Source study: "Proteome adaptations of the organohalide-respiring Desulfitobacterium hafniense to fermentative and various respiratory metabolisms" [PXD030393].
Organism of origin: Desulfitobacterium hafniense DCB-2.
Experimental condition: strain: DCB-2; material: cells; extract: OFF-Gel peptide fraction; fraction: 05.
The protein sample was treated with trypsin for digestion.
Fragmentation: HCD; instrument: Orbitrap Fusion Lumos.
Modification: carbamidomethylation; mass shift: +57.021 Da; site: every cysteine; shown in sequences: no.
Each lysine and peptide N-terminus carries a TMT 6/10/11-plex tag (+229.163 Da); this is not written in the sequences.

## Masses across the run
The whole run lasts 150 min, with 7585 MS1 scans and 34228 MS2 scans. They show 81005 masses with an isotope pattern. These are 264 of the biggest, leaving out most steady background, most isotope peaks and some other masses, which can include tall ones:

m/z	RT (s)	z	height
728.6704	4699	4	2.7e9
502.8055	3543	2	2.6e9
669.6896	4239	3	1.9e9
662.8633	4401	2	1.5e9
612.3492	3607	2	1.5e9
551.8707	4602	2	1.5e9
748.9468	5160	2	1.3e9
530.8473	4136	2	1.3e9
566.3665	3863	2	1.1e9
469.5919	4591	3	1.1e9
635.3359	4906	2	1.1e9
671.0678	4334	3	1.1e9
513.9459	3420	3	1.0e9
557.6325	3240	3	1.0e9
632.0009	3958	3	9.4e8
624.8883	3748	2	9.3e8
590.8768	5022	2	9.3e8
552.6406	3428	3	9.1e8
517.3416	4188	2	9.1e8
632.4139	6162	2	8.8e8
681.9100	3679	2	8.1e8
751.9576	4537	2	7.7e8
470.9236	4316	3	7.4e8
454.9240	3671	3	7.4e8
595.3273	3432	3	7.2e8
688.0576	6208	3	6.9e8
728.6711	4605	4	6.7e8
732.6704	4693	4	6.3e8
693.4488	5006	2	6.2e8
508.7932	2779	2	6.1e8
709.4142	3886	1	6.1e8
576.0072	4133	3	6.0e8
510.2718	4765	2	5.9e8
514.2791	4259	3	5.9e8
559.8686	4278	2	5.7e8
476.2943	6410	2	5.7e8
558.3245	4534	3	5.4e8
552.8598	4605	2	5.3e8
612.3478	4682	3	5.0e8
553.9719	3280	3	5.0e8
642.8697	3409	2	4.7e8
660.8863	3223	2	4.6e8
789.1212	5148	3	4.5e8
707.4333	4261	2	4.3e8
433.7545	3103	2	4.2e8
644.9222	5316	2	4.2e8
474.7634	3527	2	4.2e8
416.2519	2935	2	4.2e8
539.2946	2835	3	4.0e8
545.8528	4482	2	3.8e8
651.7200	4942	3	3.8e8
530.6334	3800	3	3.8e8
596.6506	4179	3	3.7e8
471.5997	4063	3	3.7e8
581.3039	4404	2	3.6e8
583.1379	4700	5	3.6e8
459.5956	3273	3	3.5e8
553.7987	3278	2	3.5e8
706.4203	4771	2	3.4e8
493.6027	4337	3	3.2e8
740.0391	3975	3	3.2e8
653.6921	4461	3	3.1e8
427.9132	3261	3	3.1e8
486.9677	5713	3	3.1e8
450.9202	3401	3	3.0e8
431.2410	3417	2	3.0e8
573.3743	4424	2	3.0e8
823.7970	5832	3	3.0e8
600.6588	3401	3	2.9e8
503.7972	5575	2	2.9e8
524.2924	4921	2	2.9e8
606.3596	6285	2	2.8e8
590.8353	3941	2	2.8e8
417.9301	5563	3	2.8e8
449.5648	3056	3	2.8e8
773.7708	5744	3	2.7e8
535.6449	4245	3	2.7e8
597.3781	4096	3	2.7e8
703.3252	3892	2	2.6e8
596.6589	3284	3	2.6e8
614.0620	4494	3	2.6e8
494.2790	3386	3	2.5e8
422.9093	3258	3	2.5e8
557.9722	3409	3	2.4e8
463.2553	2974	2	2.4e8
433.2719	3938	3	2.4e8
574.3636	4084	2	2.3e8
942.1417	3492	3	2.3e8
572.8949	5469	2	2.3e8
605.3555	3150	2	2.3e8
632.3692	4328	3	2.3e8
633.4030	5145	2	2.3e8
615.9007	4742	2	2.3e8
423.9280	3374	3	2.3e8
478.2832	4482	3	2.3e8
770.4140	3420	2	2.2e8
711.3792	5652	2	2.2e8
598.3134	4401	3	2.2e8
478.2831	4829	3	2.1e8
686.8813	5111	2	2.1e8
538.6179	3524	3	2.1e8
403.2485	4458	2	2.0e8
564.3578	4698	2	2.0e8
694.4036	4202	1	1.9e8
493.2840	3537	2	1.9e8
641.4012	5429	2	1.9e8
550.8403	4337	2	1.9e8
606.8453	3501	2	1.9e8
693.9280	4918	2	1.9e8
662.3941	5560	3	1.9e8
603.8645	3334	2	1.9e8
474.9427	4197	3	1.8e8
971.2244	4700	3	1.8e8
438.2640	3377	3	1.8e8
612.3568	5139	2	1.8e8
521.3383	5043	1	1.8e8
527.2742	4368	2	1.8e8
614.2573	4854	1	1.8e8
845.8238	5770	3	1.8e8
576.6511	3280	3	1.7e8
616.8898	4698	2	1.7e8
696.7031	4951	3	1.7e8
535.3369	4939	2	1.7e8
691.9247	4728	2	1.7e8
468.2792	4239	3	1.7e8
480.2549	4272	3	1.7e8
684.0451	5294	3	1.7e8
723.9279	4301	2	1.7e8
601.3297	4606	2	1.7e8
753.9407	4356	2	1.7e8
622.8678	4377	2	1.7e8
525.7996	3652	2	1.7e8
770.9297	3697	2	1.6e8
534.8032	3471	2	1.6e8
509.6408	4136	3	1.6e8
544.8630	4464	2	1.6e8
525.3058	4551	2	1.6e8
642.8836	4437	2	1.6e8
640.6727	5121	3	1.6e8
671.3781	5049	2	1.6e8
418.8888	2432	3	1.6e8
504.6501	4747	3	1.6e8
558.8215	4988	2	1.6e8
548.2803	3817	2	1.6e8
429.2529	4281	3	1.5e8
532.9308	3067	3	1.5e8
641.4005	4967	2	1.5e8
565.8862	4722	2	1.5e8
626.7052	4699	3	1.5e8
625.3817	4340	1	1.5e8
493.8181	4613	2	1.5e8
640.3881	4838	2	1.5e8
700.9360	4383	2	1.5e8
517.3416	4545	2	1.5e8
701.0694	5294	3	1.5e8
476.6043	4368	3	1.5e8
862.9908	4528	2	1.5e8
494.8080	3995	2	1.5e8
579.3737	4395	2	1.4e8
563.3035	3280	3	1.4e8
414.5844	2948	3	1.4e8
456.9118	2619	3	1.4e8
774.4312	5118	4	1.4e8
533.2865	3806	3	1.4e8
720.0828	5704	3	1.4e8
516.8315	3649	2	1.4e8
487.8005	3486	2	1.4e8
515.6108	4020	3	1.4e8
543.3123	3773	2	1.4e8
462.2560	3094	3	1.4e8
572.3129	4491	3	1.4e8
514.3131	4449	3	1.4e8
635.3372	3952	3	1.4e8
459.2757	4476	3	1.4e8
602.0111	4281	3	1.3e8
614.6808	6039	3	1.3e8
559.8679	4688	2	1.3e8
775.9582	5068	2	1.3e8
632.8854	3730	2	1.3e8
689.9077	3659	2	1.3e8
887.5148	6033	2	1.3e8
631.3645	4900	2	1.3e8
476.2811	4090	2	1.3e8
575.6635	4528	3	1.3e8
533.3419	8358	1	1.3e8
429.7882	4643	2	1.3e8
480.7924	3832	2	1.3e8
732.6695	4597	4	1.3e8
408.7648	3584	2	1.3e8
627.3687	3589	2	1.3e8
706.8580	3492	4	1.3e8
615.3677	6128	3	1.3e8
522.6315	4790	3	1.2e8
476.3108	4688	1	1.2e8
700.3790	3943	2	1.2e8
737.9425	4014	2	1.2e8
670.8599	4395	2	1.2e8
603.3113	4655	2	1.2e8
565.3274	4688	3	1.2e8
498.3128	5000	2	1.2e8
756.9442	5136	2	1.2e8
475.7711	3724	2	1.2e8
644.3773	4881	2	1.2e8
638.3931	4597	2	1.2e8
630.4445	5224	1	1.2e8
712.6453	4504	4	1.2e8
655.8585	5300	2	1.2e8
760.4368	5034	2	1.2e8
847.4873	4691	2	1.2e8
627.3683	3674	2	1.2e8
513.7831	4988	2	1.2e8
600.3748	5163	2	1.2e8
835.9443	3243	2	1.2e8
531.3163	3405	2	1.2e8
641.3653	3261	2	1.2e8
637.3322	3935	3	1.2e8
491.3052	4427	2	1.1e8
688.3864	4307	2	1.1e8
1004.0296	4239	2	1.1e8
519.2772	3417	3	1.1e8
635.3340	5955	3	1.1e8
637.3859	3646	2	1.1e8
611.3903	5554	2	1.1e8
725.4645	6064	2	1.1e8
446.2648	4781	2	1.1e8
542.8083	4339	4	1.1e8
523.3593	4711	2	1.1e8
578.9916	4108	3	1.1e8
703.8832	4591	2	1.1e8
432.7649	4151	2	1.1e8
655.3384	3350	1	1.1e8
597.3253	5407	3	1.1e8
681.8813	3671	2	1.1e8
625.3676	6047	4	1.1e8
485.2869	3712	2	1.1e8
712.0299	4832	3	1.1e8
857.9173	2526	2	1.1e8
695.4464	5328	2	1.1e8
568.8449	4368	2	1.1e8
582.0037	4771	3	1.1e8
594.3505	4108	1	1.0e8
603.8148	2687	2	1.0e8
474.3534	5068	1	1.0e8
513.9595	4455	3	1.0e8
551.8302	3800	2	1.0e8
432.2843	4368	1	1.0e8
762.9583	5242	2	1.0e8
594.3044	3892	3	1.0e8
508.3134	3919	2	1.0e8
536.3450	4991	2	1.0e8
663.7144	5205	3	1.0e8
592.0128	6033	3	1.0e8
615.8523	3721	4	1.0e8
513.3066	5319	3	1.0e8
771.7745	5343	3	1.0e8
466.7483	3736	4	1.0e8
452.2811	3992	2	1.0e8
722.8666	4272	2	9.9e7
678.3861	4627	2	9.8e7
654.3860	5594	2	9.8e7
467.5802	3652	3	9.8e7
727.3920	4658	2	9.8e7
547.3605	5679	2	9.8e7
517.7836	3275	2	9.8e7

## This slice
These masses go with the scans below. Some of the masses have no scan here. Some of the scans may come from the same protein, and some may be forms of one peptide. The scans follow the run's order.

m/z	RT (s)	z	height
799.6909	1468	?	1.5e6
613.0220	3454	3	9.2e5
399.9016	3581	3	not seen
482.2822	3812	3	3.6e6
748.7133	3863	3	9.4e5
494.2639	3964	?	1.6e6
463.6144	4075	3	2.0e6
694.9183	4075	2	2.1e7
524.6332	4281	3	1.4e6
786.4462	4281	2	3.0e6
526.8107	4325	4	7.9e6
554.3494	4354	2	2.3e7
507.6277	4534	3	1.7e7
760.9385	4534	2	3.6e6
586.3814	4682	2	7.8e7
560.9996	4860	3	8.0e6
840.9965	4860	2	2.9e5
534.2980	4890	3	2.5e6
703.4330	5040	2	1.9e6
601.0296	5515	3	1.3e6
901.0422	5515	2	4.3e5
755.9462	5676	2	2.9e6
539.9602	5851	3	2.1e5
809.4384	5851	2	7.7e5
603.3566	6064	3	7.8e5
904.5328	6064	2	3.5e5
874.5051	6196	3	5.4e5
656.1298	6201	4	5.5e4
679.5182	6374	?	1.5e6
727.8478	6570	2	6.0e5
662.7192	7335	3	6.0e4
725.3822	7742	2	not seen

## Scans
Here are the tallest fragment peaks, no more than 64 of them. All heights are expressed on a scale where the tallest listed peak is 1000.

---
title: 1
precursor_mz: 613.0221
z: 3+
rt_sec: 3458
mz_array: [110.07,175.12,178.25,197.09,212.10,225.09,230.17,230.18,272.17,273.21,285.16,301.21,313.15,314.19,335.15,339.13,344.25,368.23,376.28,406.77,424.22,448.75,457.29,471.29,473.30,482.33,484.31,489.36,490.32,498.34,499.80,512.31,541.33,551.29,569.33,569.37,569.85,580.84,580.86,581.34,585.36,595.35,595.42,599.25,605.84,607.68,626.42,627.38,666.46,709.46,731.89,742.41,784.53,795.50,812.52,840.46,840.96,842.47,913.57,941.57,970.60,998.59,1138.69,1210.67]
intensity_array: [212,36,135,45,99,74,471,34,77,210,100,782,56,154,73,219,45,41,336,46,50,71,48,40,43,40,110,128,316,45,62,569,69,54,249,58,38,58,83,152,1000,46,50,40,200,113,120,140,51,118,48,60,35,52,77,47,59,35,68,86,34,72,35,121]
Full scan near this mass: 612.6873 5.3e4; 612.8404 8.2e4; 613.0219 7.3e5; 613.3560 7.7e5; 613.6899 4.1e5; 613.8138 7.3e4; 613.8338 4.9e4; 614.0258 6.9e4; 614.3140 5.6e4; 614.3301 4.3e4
First choice: unassigned

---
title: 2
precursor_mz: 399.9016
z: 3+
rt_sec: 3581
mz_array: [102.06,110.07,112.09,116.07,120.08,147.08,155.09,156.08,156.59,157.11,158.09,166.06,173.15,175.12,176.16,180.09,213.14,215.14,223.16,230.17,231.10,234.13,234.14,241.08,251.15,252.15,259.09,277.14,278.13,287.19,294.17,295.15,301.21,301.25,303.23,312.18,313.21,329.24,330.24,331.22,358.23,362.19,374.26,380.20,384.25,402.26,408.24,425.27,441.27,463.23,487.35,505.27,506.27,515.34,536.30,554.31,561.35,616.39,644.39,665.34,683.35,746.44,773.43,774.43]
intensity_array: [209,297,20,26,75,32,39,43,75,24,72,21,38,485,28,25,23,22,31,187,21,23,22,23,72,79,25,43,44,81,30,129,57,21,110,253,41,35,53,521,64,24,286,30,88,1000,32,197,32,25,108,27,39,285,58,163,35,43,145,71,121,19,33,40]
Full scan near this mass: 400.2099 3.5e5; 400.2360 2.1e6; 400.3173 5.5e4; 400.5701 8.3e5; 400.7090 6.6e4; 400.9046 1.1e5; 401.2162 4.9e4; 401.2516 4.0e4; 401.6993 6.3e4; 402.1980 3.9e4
First choice: TAIEELHR
Posterior probability: 0.99
Source protein: ATPase (Dhaf_3692, B8FR21)
What each peak is: 175.12 y1 | 312.18 y2 | 156.59 y2^2 | 425.27 y3 | 213.14 y3^2 | 554.31 y4 | 683.35 y5 | 331.22 b1 | 402.26 b2 | 515.34 b3 | 644.39 b4 | 773.43 b5 | 157.11 y1-18 | 158.09 y1-17 | 294.17 y2-18 | 295.15 y2-17 | 408.24 y3-17 | 536.30 y4-18 | 665.34 y5-18 | 384.25 b2-18 | 303.23 a1 | 374.26 a2 | 487.35 a3 | 616.39 a4 | 223.16 internal LH-28 | 231.10 internal EE-28 | 241.08 internal EE-18 | 251.15 internal LH | 259.09 internal EE | 362.19 internal ELH-18 | 380.20 internal ELH | 102.06 Imm-E | 110.07 Imm-H | 112.09 Imm-R-17 | 230.17 intact tag

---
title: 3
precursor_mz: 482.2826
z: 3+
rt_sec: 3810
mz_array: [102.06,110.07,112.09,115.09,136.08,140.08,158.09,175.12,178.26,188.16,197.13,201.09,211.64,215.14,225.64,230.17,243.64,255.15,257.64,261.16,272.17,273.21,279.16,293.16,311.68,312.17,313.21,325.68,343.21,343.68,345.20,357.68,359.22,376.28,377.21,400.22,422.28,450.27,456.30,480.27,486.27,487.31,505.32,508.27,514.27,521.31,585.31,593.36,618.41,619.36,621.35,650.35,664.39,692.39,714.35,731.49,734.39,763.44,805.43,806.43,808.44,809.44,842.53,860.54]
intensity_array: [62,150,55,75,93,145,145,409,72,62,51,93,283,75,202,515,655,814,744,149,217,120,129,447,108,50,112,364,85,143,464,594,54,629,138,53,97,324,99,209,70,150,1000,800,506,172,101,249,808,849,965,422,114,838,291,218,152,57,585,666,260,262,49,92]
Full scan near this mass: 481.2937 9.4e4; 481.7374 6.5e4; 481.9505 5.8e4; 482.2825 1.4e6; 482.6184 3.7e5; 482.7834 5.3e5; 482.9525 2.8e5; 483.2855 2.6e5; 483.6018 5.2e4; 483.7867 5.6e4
First choice: M[Oxidation]HAQ[Deamidated]ILEK
Posterior probability: 0.99
Source protein: Rubrerythrin (Dhaf_2304, B8FTA1)
What each peak is: 376.28 y1 | 505.32 y2 | 618.41 y3 | 731.49 y4 | 860.54 y5 | 377.21 b1 | 514.27 b2 | 257.64 b2^2 | 585.31 b3 | 293.16 b3^2 | 714.35 b4 | 357.68 b4^2 | 487.31 y2-18 | 842.53 y5-18 | 450.27 b2-64 | 521.31 b3-64 | 650.35 b4-64 | 763.44 b5-64 | 486.27 a2 | 102.06 Imm-E | 110.07 Imm-H | 230.17 intact tag

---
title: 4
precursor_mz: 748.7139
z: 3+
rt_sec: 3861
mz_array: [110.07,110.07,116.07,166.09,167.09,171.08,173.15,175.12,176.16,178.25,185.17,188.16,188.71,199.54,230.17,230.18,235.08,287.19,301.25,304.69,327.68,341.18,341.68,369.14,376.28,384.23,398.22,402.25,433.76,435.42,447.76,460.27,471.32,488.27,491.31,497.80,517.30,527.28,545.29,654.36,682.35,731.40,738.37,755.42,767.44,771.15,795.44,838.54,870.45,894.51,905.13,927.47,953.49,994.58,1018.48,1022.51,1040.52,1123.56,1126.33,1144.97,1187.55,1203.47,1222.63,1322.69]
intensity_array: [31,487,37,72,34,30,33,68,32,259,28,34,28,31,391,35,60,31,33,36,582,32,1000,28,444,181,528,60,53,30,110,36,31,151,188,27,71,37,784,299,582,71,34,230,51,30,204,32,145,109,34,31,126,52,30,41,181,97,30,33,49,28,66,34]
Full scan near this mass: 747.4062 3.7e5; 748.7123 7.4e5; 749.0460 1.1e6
First choice: NGSGHLVVM[Oxidation]SM[Oxidation]DTYDK
Posterior probability: 0.99
Source protein: Prevent-host-death family protein (Dhaf_4491, B8FWJ4)
What each peak is: 376.28 y1 | 491.31 y2 | 755.42 y4 | 870.45 y5 | 488.27 b3 | 545.29 b4 | 682.35 b5 | 341.68 b5^2 | 795.44 b6 | 398.22 b6^2 | 894.51 b7 | 447.76 b7^2 | 953.49 y6-64 | 1040.52 y7-64 | 1187.55 y8-64 | 527.28 b4-18 | 460.27 a3 | 517.30 a4 | 767.44 a6 | 235.08 internal M[Oxidation]S | 110.07 Imm-H | 230.17 intact tag

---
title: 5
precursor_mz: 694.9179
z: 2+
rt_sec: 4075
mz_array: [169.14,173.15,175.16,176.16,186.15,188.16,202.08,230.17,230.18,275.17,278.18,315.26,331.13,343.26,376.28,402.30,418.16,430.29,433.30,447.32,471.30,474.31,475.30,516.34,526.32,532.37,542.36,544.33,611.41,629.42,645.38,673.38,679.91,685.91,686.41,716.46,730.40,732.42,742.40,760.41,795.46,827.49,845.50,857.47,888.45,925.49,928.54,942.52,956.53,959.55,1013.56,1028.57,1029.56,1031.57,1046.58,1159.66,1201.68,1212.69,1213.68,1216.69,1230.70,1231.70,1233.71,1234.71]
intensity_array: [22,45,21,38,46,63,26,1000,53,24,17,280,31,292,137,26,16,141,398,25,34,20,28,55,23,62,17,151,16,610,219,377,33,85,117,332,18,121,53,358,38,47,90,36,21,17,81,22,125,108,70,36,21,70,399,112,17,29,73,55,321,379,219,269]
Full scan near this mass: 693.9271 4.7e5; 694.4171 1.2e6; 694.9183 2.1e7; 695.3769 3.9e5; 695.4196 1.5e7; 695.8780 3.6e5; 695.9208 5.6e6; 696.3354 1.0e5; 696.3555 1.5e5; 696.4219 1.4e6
First choice: ISNESPVGK
Posterior probability: 0.99
Source protein: Transcription elongation factor GreA (greA, B8FZE7)
What each peak is: 376.28 y1 | 433.30 y2 | 532.37 y3 | 629.42 y4 | 716.46 y5 | 845.50 y6 | 959.55 y7 | 1046.58 y8 | 343.26 b1 | 430.29 b2 | 544.33 b3 | 673.38 b4 | 760.41 b5 | 857.47 b6 | 956.53 b7 | 1013.56 b8 | 611.41 y4-18 | 827.49 y6-18 | 942.52 y7-17 | 1028.57 y8-18 | 1029.56 y8-17 | 526.32 b3-18 | 742.40 b5-18 | 315.26 a1 | 402.30 a2 | 516.34 a3 | 645.38 a4 | 732.42 a5 | 928.54 a7 | 685.91 prec-18^2 | 686.41 prec-17^2 | 202.08 internal SN | 331.13 internal SNE | 418.16 internal SNES | 230.17 intact tag

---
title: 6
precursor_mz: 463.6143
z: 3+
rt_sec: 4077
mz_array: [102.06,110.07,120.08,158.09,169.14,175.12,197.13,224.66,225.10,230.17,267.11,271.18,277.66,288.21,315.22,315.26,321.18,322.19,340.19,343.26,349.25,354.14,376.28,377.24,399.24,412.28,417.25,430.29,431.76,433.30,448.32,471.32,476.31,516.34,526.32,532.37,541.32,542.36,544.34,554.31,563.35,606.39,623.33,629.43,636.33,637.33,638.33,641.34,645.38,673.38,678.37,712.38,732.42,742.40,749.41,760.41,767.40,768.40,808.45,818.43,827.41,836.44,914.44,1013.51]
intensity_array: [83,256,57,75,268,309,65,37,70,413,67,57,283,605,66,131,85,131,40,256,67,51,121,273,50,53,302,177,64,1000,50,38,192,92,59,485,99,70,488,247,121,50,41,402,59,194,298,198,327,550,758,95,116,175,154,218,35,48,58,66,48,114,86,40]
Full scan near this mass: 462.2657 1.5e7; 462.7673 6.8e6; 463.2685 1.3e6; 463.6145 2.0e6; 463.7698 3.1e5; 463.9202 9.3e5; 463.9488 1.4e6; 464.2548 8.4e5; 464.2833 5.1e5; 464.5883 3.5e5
Same neutral mass as scan 5, at another charge and at about the same time. Recurring here: that scan's b2, b3, b4, b5, y1, y2, y3 and y4.
First choice: ISNESPVGK
Posterior probability: 0.99
Source protein: Transcription elongation factor GreA (greA, B8FZE7)
What each peak is: 376.28 y1 | 433.30 y2 | 532.37 y3 | 629.43 y4 | 315.22 y4^2 | 343.26 b1 | 430.29 b2 | 544.34 b3 | 673.38 b4 | 760.41 b5 | 412.28 b2-18 | 526.32 b3-18 | 742.40 b5-18 | 315.26 a1 | 516.34 a3 | 645.38 a4 | 732.42 a5 | 102.06 Imm-E | 230.17 intact tag
Probable co-eluting peptide: FVSDASHELR [z=3] - 175.12 y1 | 288.21 y2 | 417.25 y3 | 476.31 b2 | 554.31 y4 | 563.35 b3 | 641.34 y5 | 678.37 b4 | 712.38 y6 | 749.41 b5 | 827.41 y7 | 836.44 b6 | 914.44 y8 | 1013.51 y9

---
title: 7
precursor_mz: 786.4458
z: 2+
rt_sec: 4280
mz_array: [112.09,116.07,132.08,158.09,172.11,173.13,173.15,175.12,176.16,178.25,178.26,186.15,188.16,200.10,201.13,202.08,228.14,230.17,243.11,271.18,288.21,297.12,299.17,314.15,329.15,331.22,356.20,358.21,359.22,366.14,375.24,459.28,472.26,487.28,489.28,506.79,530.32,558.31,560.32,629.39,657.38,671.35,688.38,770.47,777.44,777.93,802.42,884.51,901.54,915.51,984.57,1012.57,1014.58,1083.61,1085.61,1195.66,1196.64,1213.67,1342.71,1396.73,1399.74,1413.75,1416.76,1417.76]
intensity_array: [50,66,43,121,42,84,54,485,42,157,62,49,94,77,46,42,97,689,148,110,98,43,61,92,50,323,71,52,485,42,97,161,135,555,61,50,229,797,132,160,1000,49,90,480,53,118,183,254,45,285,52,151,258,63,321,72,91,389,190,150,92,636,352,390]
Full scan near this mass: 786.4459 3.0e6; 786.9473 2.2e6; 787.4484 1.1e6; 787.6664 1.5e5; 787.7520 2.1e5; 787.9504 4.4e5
First choice: EQAVINQANSLR
Posterior probability: 0.99
Source protein: Rubrerythrin (Dhaf_2304, B8FTA1)
What each peak is: 175.12 y1 | 288.21 y2 | 375.24 y3 | 489.28 y4 | 560.32 y5 | 688.38 y6 | 802.42 y7 | 915.51 y8 | 1014.58 y9 | 1085.61 y10 | 1213.67 y11 | 359.22 b1 | 487.28 b2 | 558.31 b3 | 657.38 b4 | 770.47 b5 | 884.51 b6 | 1012.57 b7 | 1083.61 b8 | 158.09 y1-17 | 271.18 y2-17 | 358.21 y3-17 | 472.26 y4-17 | 671.35 y6-17 | 1195.66 y11-18 | 1196.64 y11-17 | 331.22 a1 | 459.28 a2 | 530.32 a3 | 629.39 a4 | 984.57 a7 | 777.44 prec-18^2 | 777.93 prec-17^2 | 172.11 internal QA-28 | 173.13 internal SL-28 | 200.10 internal QA | 201.13 internal SL | 202.08 internal NS | 228.14 internal IN | 243.11 internal NQ | 299.17 internal QAV | 314.15 internal NQA | 356.20 internal INQ | 112.09 Imm-R-17 | 230.17 intact tag

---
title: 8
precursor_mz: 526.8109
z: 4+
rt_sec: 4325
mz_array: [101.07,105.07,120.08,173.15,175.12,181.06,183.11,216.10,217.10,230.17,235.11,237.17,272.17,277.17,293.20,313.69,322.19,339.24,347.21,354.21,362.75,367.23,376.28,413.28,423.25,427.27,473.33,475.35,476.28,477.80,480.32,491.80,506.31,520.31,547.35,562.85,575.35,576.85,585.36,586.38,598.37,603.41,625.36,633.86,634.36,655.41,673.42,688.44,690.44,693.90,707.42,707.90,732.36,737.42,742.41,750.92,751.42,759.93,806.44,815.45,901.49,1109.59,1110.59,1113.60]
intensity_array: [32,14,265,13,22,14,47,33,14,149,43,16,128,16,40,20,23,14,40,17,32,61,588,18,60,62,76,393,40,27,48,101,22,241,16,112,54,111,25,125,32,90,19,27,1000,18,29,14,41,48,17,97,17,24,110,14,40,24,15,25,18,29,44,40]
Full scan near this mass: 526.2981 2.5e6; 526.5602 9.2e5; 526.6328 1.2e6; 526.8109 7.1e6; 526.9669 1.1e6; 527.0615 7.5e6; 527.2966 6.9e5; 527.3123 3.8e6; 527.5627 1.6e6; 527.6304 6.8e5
First choice: HKEEGLDFSQVK
Posterior probability: 0.99
Source protein: Glucosamine-6-phosphate deaminase (Dhaf_1549, B8FP74)
What each peak is: 376.28 y1 | 475.35 y2 | 603.41 y3 | 690.44 y4 | 367.23 b1 | 362.75 b2^2 | 427.27 b3^2 | 491.80 b4^2 | 520.31 b5^2 | 347.21 b5^3 | 576.85 b6^2 | 634.36 b7^2 | 423.25 b7^3 | 707.90 b8^2 | 751.42 b9^2 | 815.45 b10^2 | 586.38 y3-17 | 673.42 y4-17 | 625.36 b7-18^2 | 742.41 b9-18^2 | 806.44 b10-18^2 | 339.24 a1 | 216.10 internal SQ | 217.10 internal FS-18 | 235.11 internal FS | 101.07 Imm-Q | 120.08 Imm-F | 230.17 intact tag

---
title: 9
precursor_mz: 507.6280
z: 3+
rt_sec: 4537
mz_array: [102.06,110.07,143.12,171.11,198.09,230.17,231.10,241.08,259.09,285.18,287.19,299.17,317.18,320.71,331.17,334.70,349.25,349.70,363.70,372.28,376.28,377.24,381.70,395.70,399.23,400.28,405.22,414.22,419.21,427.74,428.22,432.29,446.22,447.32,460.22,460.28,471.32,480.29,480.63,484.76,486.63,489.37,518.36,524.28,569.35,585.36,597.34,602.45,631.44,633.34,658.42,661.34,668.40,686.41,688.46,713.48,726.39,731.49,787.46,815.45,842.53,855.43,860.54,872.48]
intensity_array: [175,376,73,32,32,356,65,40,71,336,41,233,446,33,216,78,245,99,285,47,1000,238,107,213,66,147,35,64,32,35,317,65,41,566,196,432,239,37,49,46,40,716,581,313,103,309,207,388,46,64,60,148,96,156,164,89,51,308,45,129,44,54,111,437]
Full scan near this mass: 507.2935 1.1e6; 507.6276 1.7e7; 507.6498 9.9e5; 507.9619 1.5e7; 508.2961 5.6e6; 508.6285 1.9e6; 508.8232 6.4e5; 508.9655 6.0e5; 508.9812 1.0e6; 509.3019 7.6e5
First choice: FM[Oxidation]HEELLK
Posterior probability: 0.99
Source protein: Glucosamine-6-phosphate deaminase (Dhaf_1549, B8FP74)
What each peak is: 376.28 y1 | 489.37 y2 | 602.45 y3 | 731.49 y4 | 860.54 y5 | 377.24 b1 | 524.28 b2 | 661.34 b3 | 331.17 b3^2 | 395.70 b4^2 | 460.22 b5^2 | 713.48 y4-18 | 842.53 y5-18 | 460.28 b2-64 | 597.34 b3-64 | 726.39 b4-64 | 855.43 b5-64 | 349.25 a1 | 633.34 a3 | 102.06 Imm-E | 110.07 Imm-H | 230.17 intact tag

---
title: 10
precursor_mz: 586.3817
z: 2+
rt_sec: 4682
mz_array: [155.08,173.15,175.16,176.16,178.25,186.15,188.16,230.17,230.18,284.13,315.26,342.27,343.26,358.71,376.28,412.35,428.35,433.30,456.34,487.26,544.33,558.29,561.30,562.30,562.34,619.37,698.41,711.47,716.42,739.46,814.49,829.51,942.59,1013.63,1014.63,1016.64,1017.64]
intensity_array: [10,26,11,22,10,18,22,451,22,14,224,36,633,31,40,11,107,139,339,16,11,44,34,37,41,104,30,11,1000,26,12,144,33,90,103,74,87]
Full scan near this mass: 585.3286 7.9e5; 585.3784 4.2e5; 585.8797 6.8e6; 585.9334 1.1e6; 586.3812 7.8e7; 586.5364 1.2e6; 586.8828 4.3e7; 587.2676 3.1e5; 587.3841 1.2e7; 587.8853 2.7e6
First choice: LIPGEGK
Posterior probability: 0.99
Source protein: Small ribosomal subunit protein uS9 (rpsI, B8FW05)
What each peak is: 376.28 y1 | 433.30 y2 | 562.34 y3 | 619.37 y4 | 716.42 y5 | 358.71 y5^2 | 829.51 y6 | 343.26 b1 | 456.34 b2 | 739.46 b5 | 544.33 y3-18 | 698.41 y5-18 | 315.26 a1 | 428.35 a2 | 711.47 a5 | 155.08 internal PG | 284.13 internal PGE | 230.17 intact tag

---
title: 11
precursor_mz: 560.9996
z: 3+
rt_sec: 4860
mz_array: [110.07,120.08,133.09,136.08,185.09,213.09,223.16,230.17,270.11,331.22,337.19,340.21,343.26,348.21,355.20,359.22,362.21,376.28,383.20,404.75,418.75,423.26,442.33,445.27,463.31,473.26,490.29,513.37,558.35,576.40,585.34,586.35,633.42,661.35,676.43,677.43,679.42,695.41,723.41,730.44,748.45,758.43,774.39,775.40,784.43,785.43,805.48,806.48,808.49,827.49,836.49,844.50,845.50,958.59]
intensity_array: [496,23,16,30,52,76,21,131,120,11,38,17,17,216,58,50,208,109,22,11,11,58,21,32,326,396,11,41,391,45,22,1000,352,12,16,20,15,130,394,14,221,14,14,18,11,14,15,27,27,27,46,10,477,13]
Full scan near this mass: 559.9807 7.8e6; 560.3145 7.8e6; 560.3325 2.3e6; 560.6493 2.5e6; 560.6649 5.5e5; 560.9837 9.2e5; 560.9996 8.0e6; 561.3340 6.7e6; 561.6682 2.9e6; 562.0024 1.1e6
First choice: ENIHIPDGLSK
Posterior probability: 0.99
Source protein: Glucosamine-6-phosphate deaminase (Dhaf_1549, B8FP74)
What each peak is: 376.28 y1 | 463.31 y2 | 576.40 y3 | 633.42 y4 | 748.45 y5 | 845.50 y6 | 423.26 y6^2 | 958.59 y7 | 359.22 b1 | 473.26 b2 | 586.35 b3 | 723.41 b4 | 362.21 b4^2 | 836.49 b5 | 418.75 b5^2 | 223.16 y2-18^2 | 730.44 y5-18 | 827.49 y6-18 | 331.22 a1 | 445.27 a2 | 558.35 a3 | 695.41 a4 | 808.49 a5 | 185.09 internal PD-28 | 213.09 internal PD | 270.11 internal PDG | 348.21 internal HIP | 383.20 internal IPDG | 110.07 Imm-H | 230.17 intact tag

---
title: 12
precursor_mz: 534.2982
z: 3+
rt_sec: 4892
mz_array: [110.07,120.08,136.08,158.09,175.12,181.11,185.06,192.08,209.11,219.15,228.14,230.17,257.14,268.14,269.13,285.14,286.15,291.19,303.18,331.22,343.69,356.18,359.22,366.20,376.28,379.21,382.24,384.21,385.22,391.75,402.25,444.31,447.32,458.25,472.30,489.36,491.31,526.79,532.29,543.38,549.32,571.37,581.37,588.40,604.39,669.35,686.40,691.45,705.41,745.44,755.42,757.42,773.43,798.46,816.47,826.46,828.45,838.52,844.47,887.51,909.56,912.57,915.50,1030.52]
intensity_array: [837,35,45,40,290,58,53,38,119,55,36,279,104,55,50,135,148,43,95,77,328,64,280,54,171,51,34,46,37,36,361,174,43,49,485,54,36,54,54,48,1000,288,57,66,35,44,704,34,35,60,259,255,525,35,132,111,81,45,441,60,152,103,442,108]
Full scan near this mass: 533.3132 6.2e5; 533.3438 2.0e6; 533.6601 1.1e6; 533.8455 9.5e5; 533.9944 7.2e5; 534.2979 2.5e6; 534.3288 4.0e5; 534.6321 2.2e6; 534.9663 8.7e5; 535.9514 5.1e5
First choice: ELVDSAAHFVQR
Posterior probability: 0.99
Source protein: Transcriptional regulator, CdaR (Dhaf_4574, B8FWS7)
What each peak is: 175.12 y1 | 303.18 y2 | 402.25 y3 | 549.32 y4 | 343.69 y5^2 | 757.42 y6 | 379.21 y6^2 | 828.45 y7 | 458.25 y8^2 | 1030.52 y9 | 359.22 b1 | 472.30 b2 | 571.37 b3 | 686.40 b4 | 773.43 b5 | 844.47 b6 | 915.50 b7 | 526.79 b8^2 | 158.09 y1-17 | 286.15 y2-17 | 385.22 y3-17 | 532.29 y4-17 | 669.35 y5-17 | 755.42 b5-18 | 826.46 b6-18 | 331.22 a1 | 444.31 a2 | 543.38 a3 | 745.44 a5 | 816.47 a6 | 887.51 a7 | 181.11 internal AH-28 | 209.11 internal AH | 228.14 internal VQ | 257.14 internal HF-28 | 285.14 internal HF | 356.18 internal AHF | 384.21 internal HFV | 110.07 Imm-H | 120.08 Imm-F | 230.17 intact tag

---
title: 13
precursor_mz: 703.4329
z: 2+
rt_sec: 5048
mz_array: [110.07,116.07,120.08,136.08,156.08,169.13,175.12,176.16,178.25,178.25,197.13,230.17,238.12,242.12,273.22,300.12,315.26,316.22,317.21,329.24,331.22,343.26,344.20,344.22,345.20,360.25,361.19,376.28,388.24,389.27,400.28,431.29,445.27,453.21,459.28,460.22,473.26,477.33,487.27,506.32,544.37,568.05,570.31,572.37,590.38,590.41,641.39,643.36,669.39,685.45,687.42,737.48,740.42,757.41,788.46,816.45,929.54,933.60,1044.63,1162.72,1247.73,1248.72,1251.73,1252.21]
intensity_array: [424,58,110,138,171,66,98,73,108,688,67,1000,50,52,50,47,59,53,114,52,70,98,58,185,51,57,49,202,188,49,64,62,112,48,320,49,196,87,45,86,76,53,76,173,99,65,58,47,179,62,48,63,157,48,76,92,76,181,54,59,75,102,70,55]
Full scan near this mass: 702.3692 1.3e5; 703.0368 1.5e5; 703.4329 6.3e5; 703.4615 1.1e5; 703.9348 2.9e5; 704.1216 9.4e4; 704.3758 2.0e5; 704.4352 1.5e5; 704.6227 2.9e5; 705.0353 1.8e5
First choice: NEPVFITK
Posterior probability: 0.99
Source protein: Prevent-host-death family protein (Dhaf_4491, B8FWJ4)
What each peak is: 376.28 y1 | 477.33 y2 | 590.41 y3 | 737.48 y4 | 933.60 y6 | 344.22 b1 | 473.26 b2 | 570.31 b3 | 669.39 b4 | 816.45 b5 | 929.54 b6 | 1044.63 y7-18 | 316.22 a1 | 445.27 a2 | 641.39 a4 | 788.46 a5 | 344.20 internal PVF | 120.08 Imm-F | 230.17 intact tag

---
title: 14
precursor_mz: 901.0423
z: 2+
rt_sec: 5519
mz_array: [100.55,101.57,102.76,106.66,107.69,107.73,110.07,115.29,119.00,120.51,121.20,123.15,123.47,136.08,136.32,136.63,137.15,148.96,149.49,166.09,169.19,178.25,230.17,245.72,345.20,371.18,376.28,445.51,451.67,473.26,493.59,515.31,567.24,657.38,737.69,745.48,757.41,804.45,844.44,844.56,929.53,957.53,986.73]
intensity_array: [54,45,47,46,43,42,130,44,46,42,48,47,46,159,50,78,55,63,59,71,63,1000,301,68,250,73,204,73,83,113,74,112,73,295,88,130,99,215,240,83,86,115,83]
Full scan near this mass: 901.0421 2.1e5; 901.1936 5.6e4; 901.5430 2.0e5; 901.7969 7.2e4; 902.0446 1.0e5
First choice: DIGNQSIVANLAK
Posterior probability: 0.99
Source protein: Cell divisionFtsK/SpoIIIE (Dhaf_2954, B8FYQ4)
What each peak is: 376.28 y1 | 745.48 y5 | 844.56 y6 | 345.20 b1 | 515.31 b3 | 757.41 b5 | 844.44 b6 | 957.53 b7 | 929.53 a7 | 230.17 intact tag

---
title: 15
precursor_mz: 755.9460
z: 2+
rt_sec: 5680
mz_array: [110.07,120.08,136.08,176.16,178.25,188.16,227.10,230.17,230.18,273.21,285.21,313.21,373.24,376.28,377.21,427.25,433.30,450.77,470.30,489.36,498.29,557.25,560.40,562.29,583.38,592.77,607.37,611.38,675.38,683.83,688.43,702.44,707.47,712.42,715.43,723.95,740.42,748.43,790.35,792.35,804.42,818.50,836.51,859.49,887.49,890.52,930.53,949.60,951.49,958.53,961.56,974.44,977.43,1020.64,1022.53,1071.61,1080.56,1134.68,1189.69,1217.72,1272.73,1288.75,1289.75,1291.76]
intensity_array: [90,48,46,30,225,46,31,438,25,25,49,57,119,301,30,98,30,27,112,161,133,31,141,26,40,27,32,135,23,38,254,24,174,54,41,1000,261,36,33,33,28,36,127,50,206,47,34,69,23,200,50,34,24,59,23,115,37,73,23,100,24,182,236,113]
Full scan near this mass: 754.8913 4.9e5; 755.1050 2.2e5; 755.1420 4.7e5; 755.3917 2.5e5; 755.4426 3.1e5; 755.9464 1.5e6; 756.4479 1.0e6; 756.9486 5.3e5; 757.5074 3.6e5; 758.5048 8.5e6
First choice: M[Oxidation]NALEFAIK
Posterior probability: 0.99
Source protein: Rubrerythrin (Dhaf_2304, B8FTA1)
What each peak is: 376.28 y1 | 489.36 y2 | 560.40 y3 | 707.47 y4 | 836.51 y5 | 949.60 y6 | 1020.64 y7 | 1134.68 y8 | 377.21 b1 | 562.29 b3 | 675.38 b4 | 804.42 b5 | 951.49 b6 | 1022.53 b7 | 818.50 y5-18 | 427.25 b2-64 | 498.29 b3-64 | 611.38 b4-64 | 740.42 b5-64 | 887.49 b6-64 | 958.53 b7-64 | 1071.61 b8-64 | 723.95 prec-64^2 | 120.08 Imm-F | 230.17 intact tag

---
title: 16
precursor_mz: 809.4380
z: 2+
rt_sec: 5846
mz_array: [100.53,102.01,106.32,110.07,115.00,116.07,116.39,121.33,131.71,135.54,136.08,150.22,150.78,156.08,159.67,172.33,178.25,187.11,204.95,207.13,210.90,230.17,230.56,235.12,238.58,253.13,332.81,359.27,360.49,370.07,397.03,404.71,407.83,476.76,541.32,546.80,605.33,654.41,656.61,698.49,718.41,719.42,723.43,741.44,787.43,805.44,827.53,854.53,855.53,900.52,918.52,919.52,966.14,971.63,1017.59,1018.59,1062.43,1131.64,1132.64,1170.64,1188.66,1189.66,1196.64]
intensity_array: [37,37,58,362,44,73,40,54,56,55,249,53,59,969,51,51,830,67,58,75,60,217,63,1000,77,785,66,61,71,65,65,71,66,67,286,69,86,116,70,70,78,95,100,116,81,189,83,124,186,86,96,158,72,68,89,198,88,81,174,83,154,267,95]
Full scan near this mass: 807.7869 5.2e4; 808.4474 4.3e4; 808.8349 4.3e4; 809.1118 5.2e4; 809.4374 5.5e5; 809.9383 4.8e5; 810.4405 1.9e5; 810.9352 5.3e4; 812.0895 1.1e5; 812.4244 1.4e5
First choice: M[Oxidation]VELSLYNGIPH
Posterior probability: 0.99
Source protein: Cell divisionFtsK/SpoIIIE (Dhaf_2954, B8FYQ4)
What each peak is: 156.08 y1 | 253.13 y2 | 605.33 b3 | 718.41 b4 | 805.44 b5 | 918.52 b6 | 235.12 y2-18 | 541.32 b3-64 | 654.41 b4-64 | 741.44 b5-64 | 787.43 b5-18 | 854.53 b6-64 | 900.52 b6-18 | 1017.59 b7-64 | 1131.64 b8-64 | 1188.66 b9-64 | 110.07 Imm-H | 136.08 Imm-Y | 230.17 intact tag

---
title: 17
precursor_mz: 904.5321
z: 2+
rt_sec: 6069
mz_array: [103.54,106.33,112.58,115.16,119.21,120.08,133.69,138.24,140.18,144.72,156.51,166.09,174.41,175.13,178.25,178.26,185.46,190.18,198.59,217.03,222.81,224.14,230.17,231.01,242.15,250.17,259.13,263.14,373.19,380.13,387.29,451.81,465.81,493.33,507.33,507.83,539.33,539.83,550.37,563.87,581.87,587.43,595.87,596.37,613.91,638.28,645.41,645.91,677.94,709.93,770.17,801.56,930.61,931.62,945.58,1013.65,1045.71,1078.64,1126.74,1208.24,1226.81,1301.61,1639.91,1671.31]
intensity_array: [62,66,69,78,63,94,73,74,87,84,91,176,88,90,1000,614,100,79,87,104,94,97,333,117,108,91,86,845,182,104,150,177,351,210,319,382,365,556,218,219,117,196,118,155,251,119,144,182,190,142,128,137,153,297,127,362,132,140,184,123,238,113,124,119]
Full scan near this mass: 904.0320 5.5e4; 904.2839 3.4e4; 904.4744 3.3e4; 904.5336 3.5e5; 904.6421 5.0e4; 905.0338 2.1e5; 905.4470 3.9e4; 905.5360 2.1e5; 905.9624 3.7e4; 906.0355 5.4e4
First choice: KTLEM[Oxidation]IVQQPF
Posterior probability: 0.99
Source protein: Small ribosomal subunit protein uS9 (rpsI, B8FW05)
What each peak is: 166.09 y1 | 263.14 y2 | 587.43 b1 | 801.56 b3 | 930.61 b4 | 539.33 b5^2 | 595.87 b6^2 | 645.41 b7^2 | 373.19 y3-18 | 1013.65 b5-64 | 1126.74 b6-64 | 120.08 Imm-F | 230.17 intact tag | 596.37 b6^2 M+1 | 645.91 b7^2 M+1

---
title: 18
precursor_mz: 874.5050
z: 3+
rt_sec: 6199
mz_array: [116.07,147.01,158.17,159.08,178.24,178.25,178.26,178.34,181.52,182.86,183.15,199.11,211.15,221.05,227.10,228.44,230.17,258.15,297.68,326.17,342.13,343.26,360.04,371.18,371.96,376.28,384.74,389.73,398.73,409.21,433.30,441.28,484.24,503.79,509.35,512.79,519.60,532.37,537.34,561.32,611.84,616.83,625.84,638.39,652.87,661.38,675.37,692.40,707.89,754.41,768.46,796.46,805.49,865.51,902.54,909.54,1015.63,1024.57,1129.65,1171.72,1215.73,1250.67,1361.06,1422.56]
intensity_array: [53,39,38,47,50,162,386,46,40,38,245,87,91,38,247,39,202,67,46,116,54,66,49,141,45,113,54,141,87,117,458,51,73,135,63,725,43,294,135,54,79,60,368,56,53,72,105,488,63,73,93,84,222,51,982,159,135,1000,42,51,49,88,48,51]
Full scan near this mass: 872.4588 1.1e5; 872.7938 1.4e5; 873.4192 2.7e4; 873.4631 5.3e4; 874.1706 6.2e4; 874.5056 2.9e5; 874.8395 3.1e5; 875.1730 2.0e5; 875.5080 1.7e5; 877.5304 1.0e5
First choice: IGHTGTLDPEVTGVLPICVGK
Posterior probability: 0.99
Source protein: tRNA pseudouridine synthase B (truB, B8FR03)
What each peak is: 376.28 y1 | 433.30 y2 | 532.37 y3 | 692.40 y4 | 805.49 y5 | 902.54 y6 | 1015.63 y7 | 1171.72 y9 | 343.26 b1 | 537.34 b3 | 638.39 b4 | 796.46 b6 | 398.73 b6^2 | 909.54 b7 | 1024.57 b8 | 512.79 b8^2 | 561.32 b9^2 | 1250.67 b10 | 625.84 b10^2 | 675.37 b11^2 | 754.41 b13^2 | 389.73 b6-18^2 | 503.79 b8-18^2 | 616.83 b10-18^2 | 509.35 a3 | 768.46 a6 | 159.08 internal TG | 183.15 internal LP-28 | 199.11 internal PE-28 | 211.15 internal LP | 227.10 internal PE | 258.15 internal VTG | 326.17 internal LDP | 342.13 internal DPE | 371.18 internal PIC | 484.24 internal PEVTG | 230.17 intact tag

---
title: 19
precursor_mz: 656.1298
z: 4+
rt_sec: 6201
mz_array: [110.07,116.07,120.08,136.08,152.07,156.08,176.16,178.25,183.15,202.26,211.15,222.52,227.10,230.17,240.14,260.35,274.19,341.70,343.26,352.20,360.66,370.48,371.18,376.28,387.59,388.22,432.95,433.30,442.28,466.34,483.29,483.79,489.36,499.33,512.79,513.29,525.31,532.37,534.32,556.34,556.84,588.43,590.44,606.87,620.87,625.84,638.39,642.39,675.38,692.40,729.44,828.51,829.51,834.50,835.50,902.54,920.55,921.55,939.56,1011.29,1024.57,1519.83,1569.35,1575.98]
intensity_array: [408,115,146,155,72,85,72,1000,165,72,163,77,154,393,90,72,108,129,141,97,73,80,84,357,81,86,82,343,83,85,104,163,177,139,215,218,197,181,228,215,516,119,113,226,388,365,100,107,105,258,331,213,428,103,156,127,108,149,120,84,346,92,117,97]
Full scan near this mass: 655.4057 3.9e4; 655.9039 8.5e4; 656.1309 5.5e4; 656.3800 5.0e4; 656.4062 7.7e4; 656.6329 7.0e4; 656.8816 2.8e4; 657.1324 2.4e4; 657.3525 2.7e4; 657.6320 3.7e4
The same neutral mass as scan 18, in a different charge state and at about the same time. Shared peaks include that scan's b8^2, b10^2, b11^2, y1, y2, y3, y4 and y6.
First choice: IGHTGTLDPEVTGVLPICVGK
Posterior probability: 0.99
Source protein: tRNA pseudouridine synthase B (truB, B8FR03)
What each peak is: 376.28 y1 | 433.30 y2 | 532.37 y3 | 692.40 y4 | 902.54 y6 | 343.26 b1 | 638.39 b4 | 1024.57 b8 | 512.79 b8^2 | 625.84 b10^2 | 675.38 b11^2 | 371.18 internal PIC | 110.07 Imm-H | 230.17 intact tag | 513.29 b8^2 M+1

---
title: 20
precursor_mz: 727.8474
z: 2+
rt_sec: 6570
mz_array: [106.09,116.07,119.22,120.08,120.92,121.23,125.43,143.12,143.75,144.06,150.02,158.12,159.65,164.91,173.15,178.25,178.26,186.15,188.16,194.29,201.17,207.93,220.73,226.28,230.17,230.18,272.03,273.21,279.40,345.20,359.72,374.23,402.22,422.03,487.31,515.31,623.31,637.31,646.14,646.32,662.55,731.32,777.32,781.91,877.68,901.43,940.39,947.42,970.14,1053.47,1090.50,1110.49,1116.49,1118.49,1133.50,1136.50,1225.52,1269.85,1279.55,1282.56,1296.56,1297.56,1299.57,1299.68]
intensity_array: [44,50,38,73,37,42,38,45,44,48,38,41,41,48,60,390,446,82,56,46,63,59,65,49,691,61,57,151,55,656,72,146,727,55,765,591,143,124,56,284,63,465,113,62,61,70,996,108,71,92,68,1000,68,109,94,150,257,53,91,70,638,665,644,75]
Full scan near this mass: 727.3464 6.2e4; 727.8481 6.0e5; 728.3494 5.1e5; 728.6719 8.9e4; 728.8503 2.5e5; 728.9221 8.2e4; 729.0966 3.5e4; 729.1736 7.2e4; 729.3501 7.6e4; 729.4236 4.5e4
First choice: unidentified

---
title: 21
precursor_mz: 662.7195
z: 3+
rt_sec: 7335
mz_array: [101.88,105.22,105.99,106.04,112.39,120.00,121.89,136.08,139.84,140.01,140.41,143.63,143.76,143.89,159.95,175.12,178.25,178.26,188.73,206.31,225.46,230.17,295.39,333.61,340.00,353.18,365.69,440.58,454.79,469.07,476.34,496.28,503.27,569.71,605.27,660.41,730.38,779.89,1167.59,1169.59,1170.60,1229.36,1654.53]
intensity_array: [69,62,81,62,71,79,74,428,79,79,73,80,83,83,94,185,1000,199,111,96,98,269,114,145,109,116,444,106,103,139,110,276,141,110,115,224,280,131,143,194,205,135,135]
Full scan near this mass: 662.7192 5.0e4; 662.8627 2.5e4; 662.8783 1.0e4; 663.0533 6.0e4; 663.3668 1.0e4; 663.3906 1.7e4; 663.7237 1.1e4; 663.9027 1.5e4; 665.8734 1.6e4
First choice: EHYAILEQLTALLSR
Posterior probability: 0.90
Source protein: Rubrerythrin (Dhaf_2304, B8FTA1)
What each peak is: 175.12 y1 | 660.41 y6 | 496.28 b2 | 730.38 b4 | 365.69 b4^2 | 136.08 Imm-Y | 230.17 intact tag

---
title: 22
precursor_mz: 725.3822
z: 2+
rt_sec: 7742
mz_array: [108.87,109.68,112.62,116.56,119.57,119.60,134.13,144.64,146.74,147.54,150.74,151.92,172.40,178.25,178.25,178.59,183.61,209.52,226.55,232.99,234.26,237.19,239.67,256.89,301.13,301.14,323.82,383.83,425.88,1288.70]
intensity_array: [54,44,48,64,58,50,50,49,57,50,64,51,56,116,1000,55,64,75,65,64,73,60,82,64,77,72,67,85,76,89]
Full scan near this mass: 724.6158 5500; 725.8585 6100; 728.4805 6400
First choice: no confident match

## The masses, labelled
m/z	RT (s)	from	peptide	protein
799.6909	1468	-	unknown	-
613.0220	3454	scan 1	unknown	-
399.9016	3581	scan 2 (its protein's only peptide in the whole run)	TAIEELHR	ATPase (B8FR21) (rests on one peptide)
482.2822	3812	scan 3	M[Oxidation]HAQ[Deamidated]ILEK	Rubrerythrin (B8FTA1)
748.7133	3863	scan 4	NGSGHLVVM[Oxidation]SM[Oxidation]DTYDK	Prevent-host-death family protein (B8FWJ4)
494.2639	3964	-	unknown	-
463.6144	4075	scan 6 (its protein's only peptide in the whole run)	ISNESPVGK	greA (rests on one peptide)
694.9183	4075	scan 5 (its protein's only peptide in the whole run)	ISNESPVGK	greA (rests on one peptide)
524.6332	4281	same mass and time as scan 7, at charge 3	EQAVINQANSLR	Rubrerythrin (B8FTA1)
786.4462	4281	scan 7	EQAVINQANSLR	Rubrerythrin (B8FTA1)
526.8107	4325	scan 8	HKEEGLDFSQVK	Glucosamine-6-phosphate deaminase (B8FP74)
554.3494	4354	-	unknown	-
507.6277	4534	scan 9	FM[Oxidation]HEELLK	Glucosamine-6-phosphate deaminase (B8FP74)
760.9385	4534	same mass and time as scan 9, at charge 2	FM[Oxidation]HEELLK	Glucosamine-6-phosphate deaminase (B8FP74)
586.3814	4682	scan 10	LIPGEGK	rpsI
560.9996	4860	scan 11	ENIHIPDGLSK	Glucosamine-6-phosphate deaminase (B8FP74)
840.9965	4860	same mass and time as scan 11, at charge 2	ENIHIPDGLSK	Glucosamine-6-phosphate deaminase (B8FP74)
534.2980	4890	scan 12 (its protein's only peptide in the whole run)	ELVDSAAHFVQR	Transcriptional regulator, CdaR (B8FWS7) (rests on one peptide)
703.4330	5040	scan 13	NEPVFITK	Prevent-host-death family protein (B8FWJ4)
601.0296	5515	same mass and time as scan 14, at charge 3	DIGNQSIVANLAK	Cell divisionFtsK/SpoIIIE (B8FYQ4)
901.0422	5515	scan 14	DIGNQSIVANLAK	Cell divisionFtsK/SpoIIIE (B8FYQ4)
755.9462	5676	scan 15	M[Oxidation]NALEFAIK	Rubrerythrin (B8FTA1)
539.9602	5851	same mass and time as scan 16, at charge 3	M[Oxidation]VELSLYNGIPH	Cell divisionFtsK/SpoIIIE (B8FYQ4)
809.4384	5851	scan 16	M[Oxidation]VELSLYNGIPH	Cell divisionFtsK/SpoIIIE (B8FYQ4)
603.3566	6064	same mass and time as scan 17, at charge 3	KTLEM[Oxidation]IVQQPF	rpsI
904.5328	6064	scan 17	KTLEM[Oxidation]IVQQPF	rpsI
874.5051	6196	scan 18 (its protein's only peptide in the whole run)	IGHTGTLDPEVTGVLPICVGK	truB (rests on one peptide)
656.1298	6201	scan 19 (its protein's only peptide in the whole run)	IGHTGTLDPEVTGVLPICVGK	truB (rests on one peptide)
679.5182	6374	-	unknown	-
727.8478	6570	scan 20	unknown	-
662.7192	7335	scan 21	EHYAILEQLTALLSR	Rubrerythrin (B8FTA1)
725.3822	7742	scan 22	unknown	-

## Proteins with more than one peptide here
- Scans 3, 7, 15 and 21: 4 peptides of Rubrerythrin (Dhaf_2304, B8FTA1). These scans cover residues 1-9, 20-31, 43-50 and 131-145 of its 161 residues.
- Scans 4 and 13: 2 peptides of Prevent-host-death family protein (Dhaf_4491, B8FWJ4). These scans cover residues 24-47 of its 87 residues.
- Scans 8, 9 and 11: 3 peptides of Glucosamine-6-phosphate deaminase (Dhaf_1549, B8FP74). These scans cover residues 51-62, 89-96 and 103-113 of its 271 residues.
- Scans 10 and 17: 2 peptides of Small ribosomal subunit protein uS9 (rpsI, B8FW05). These scans cover residues 22-28 and 43-53 of its 131 residues.
- Scans 14 and 16: 2 peptides of Cell divisionFtsK/SpoIIIE (Dhaf_2954, B8FYQ4). These scans cover residues 525-537 and 580-591 of its 874 residues.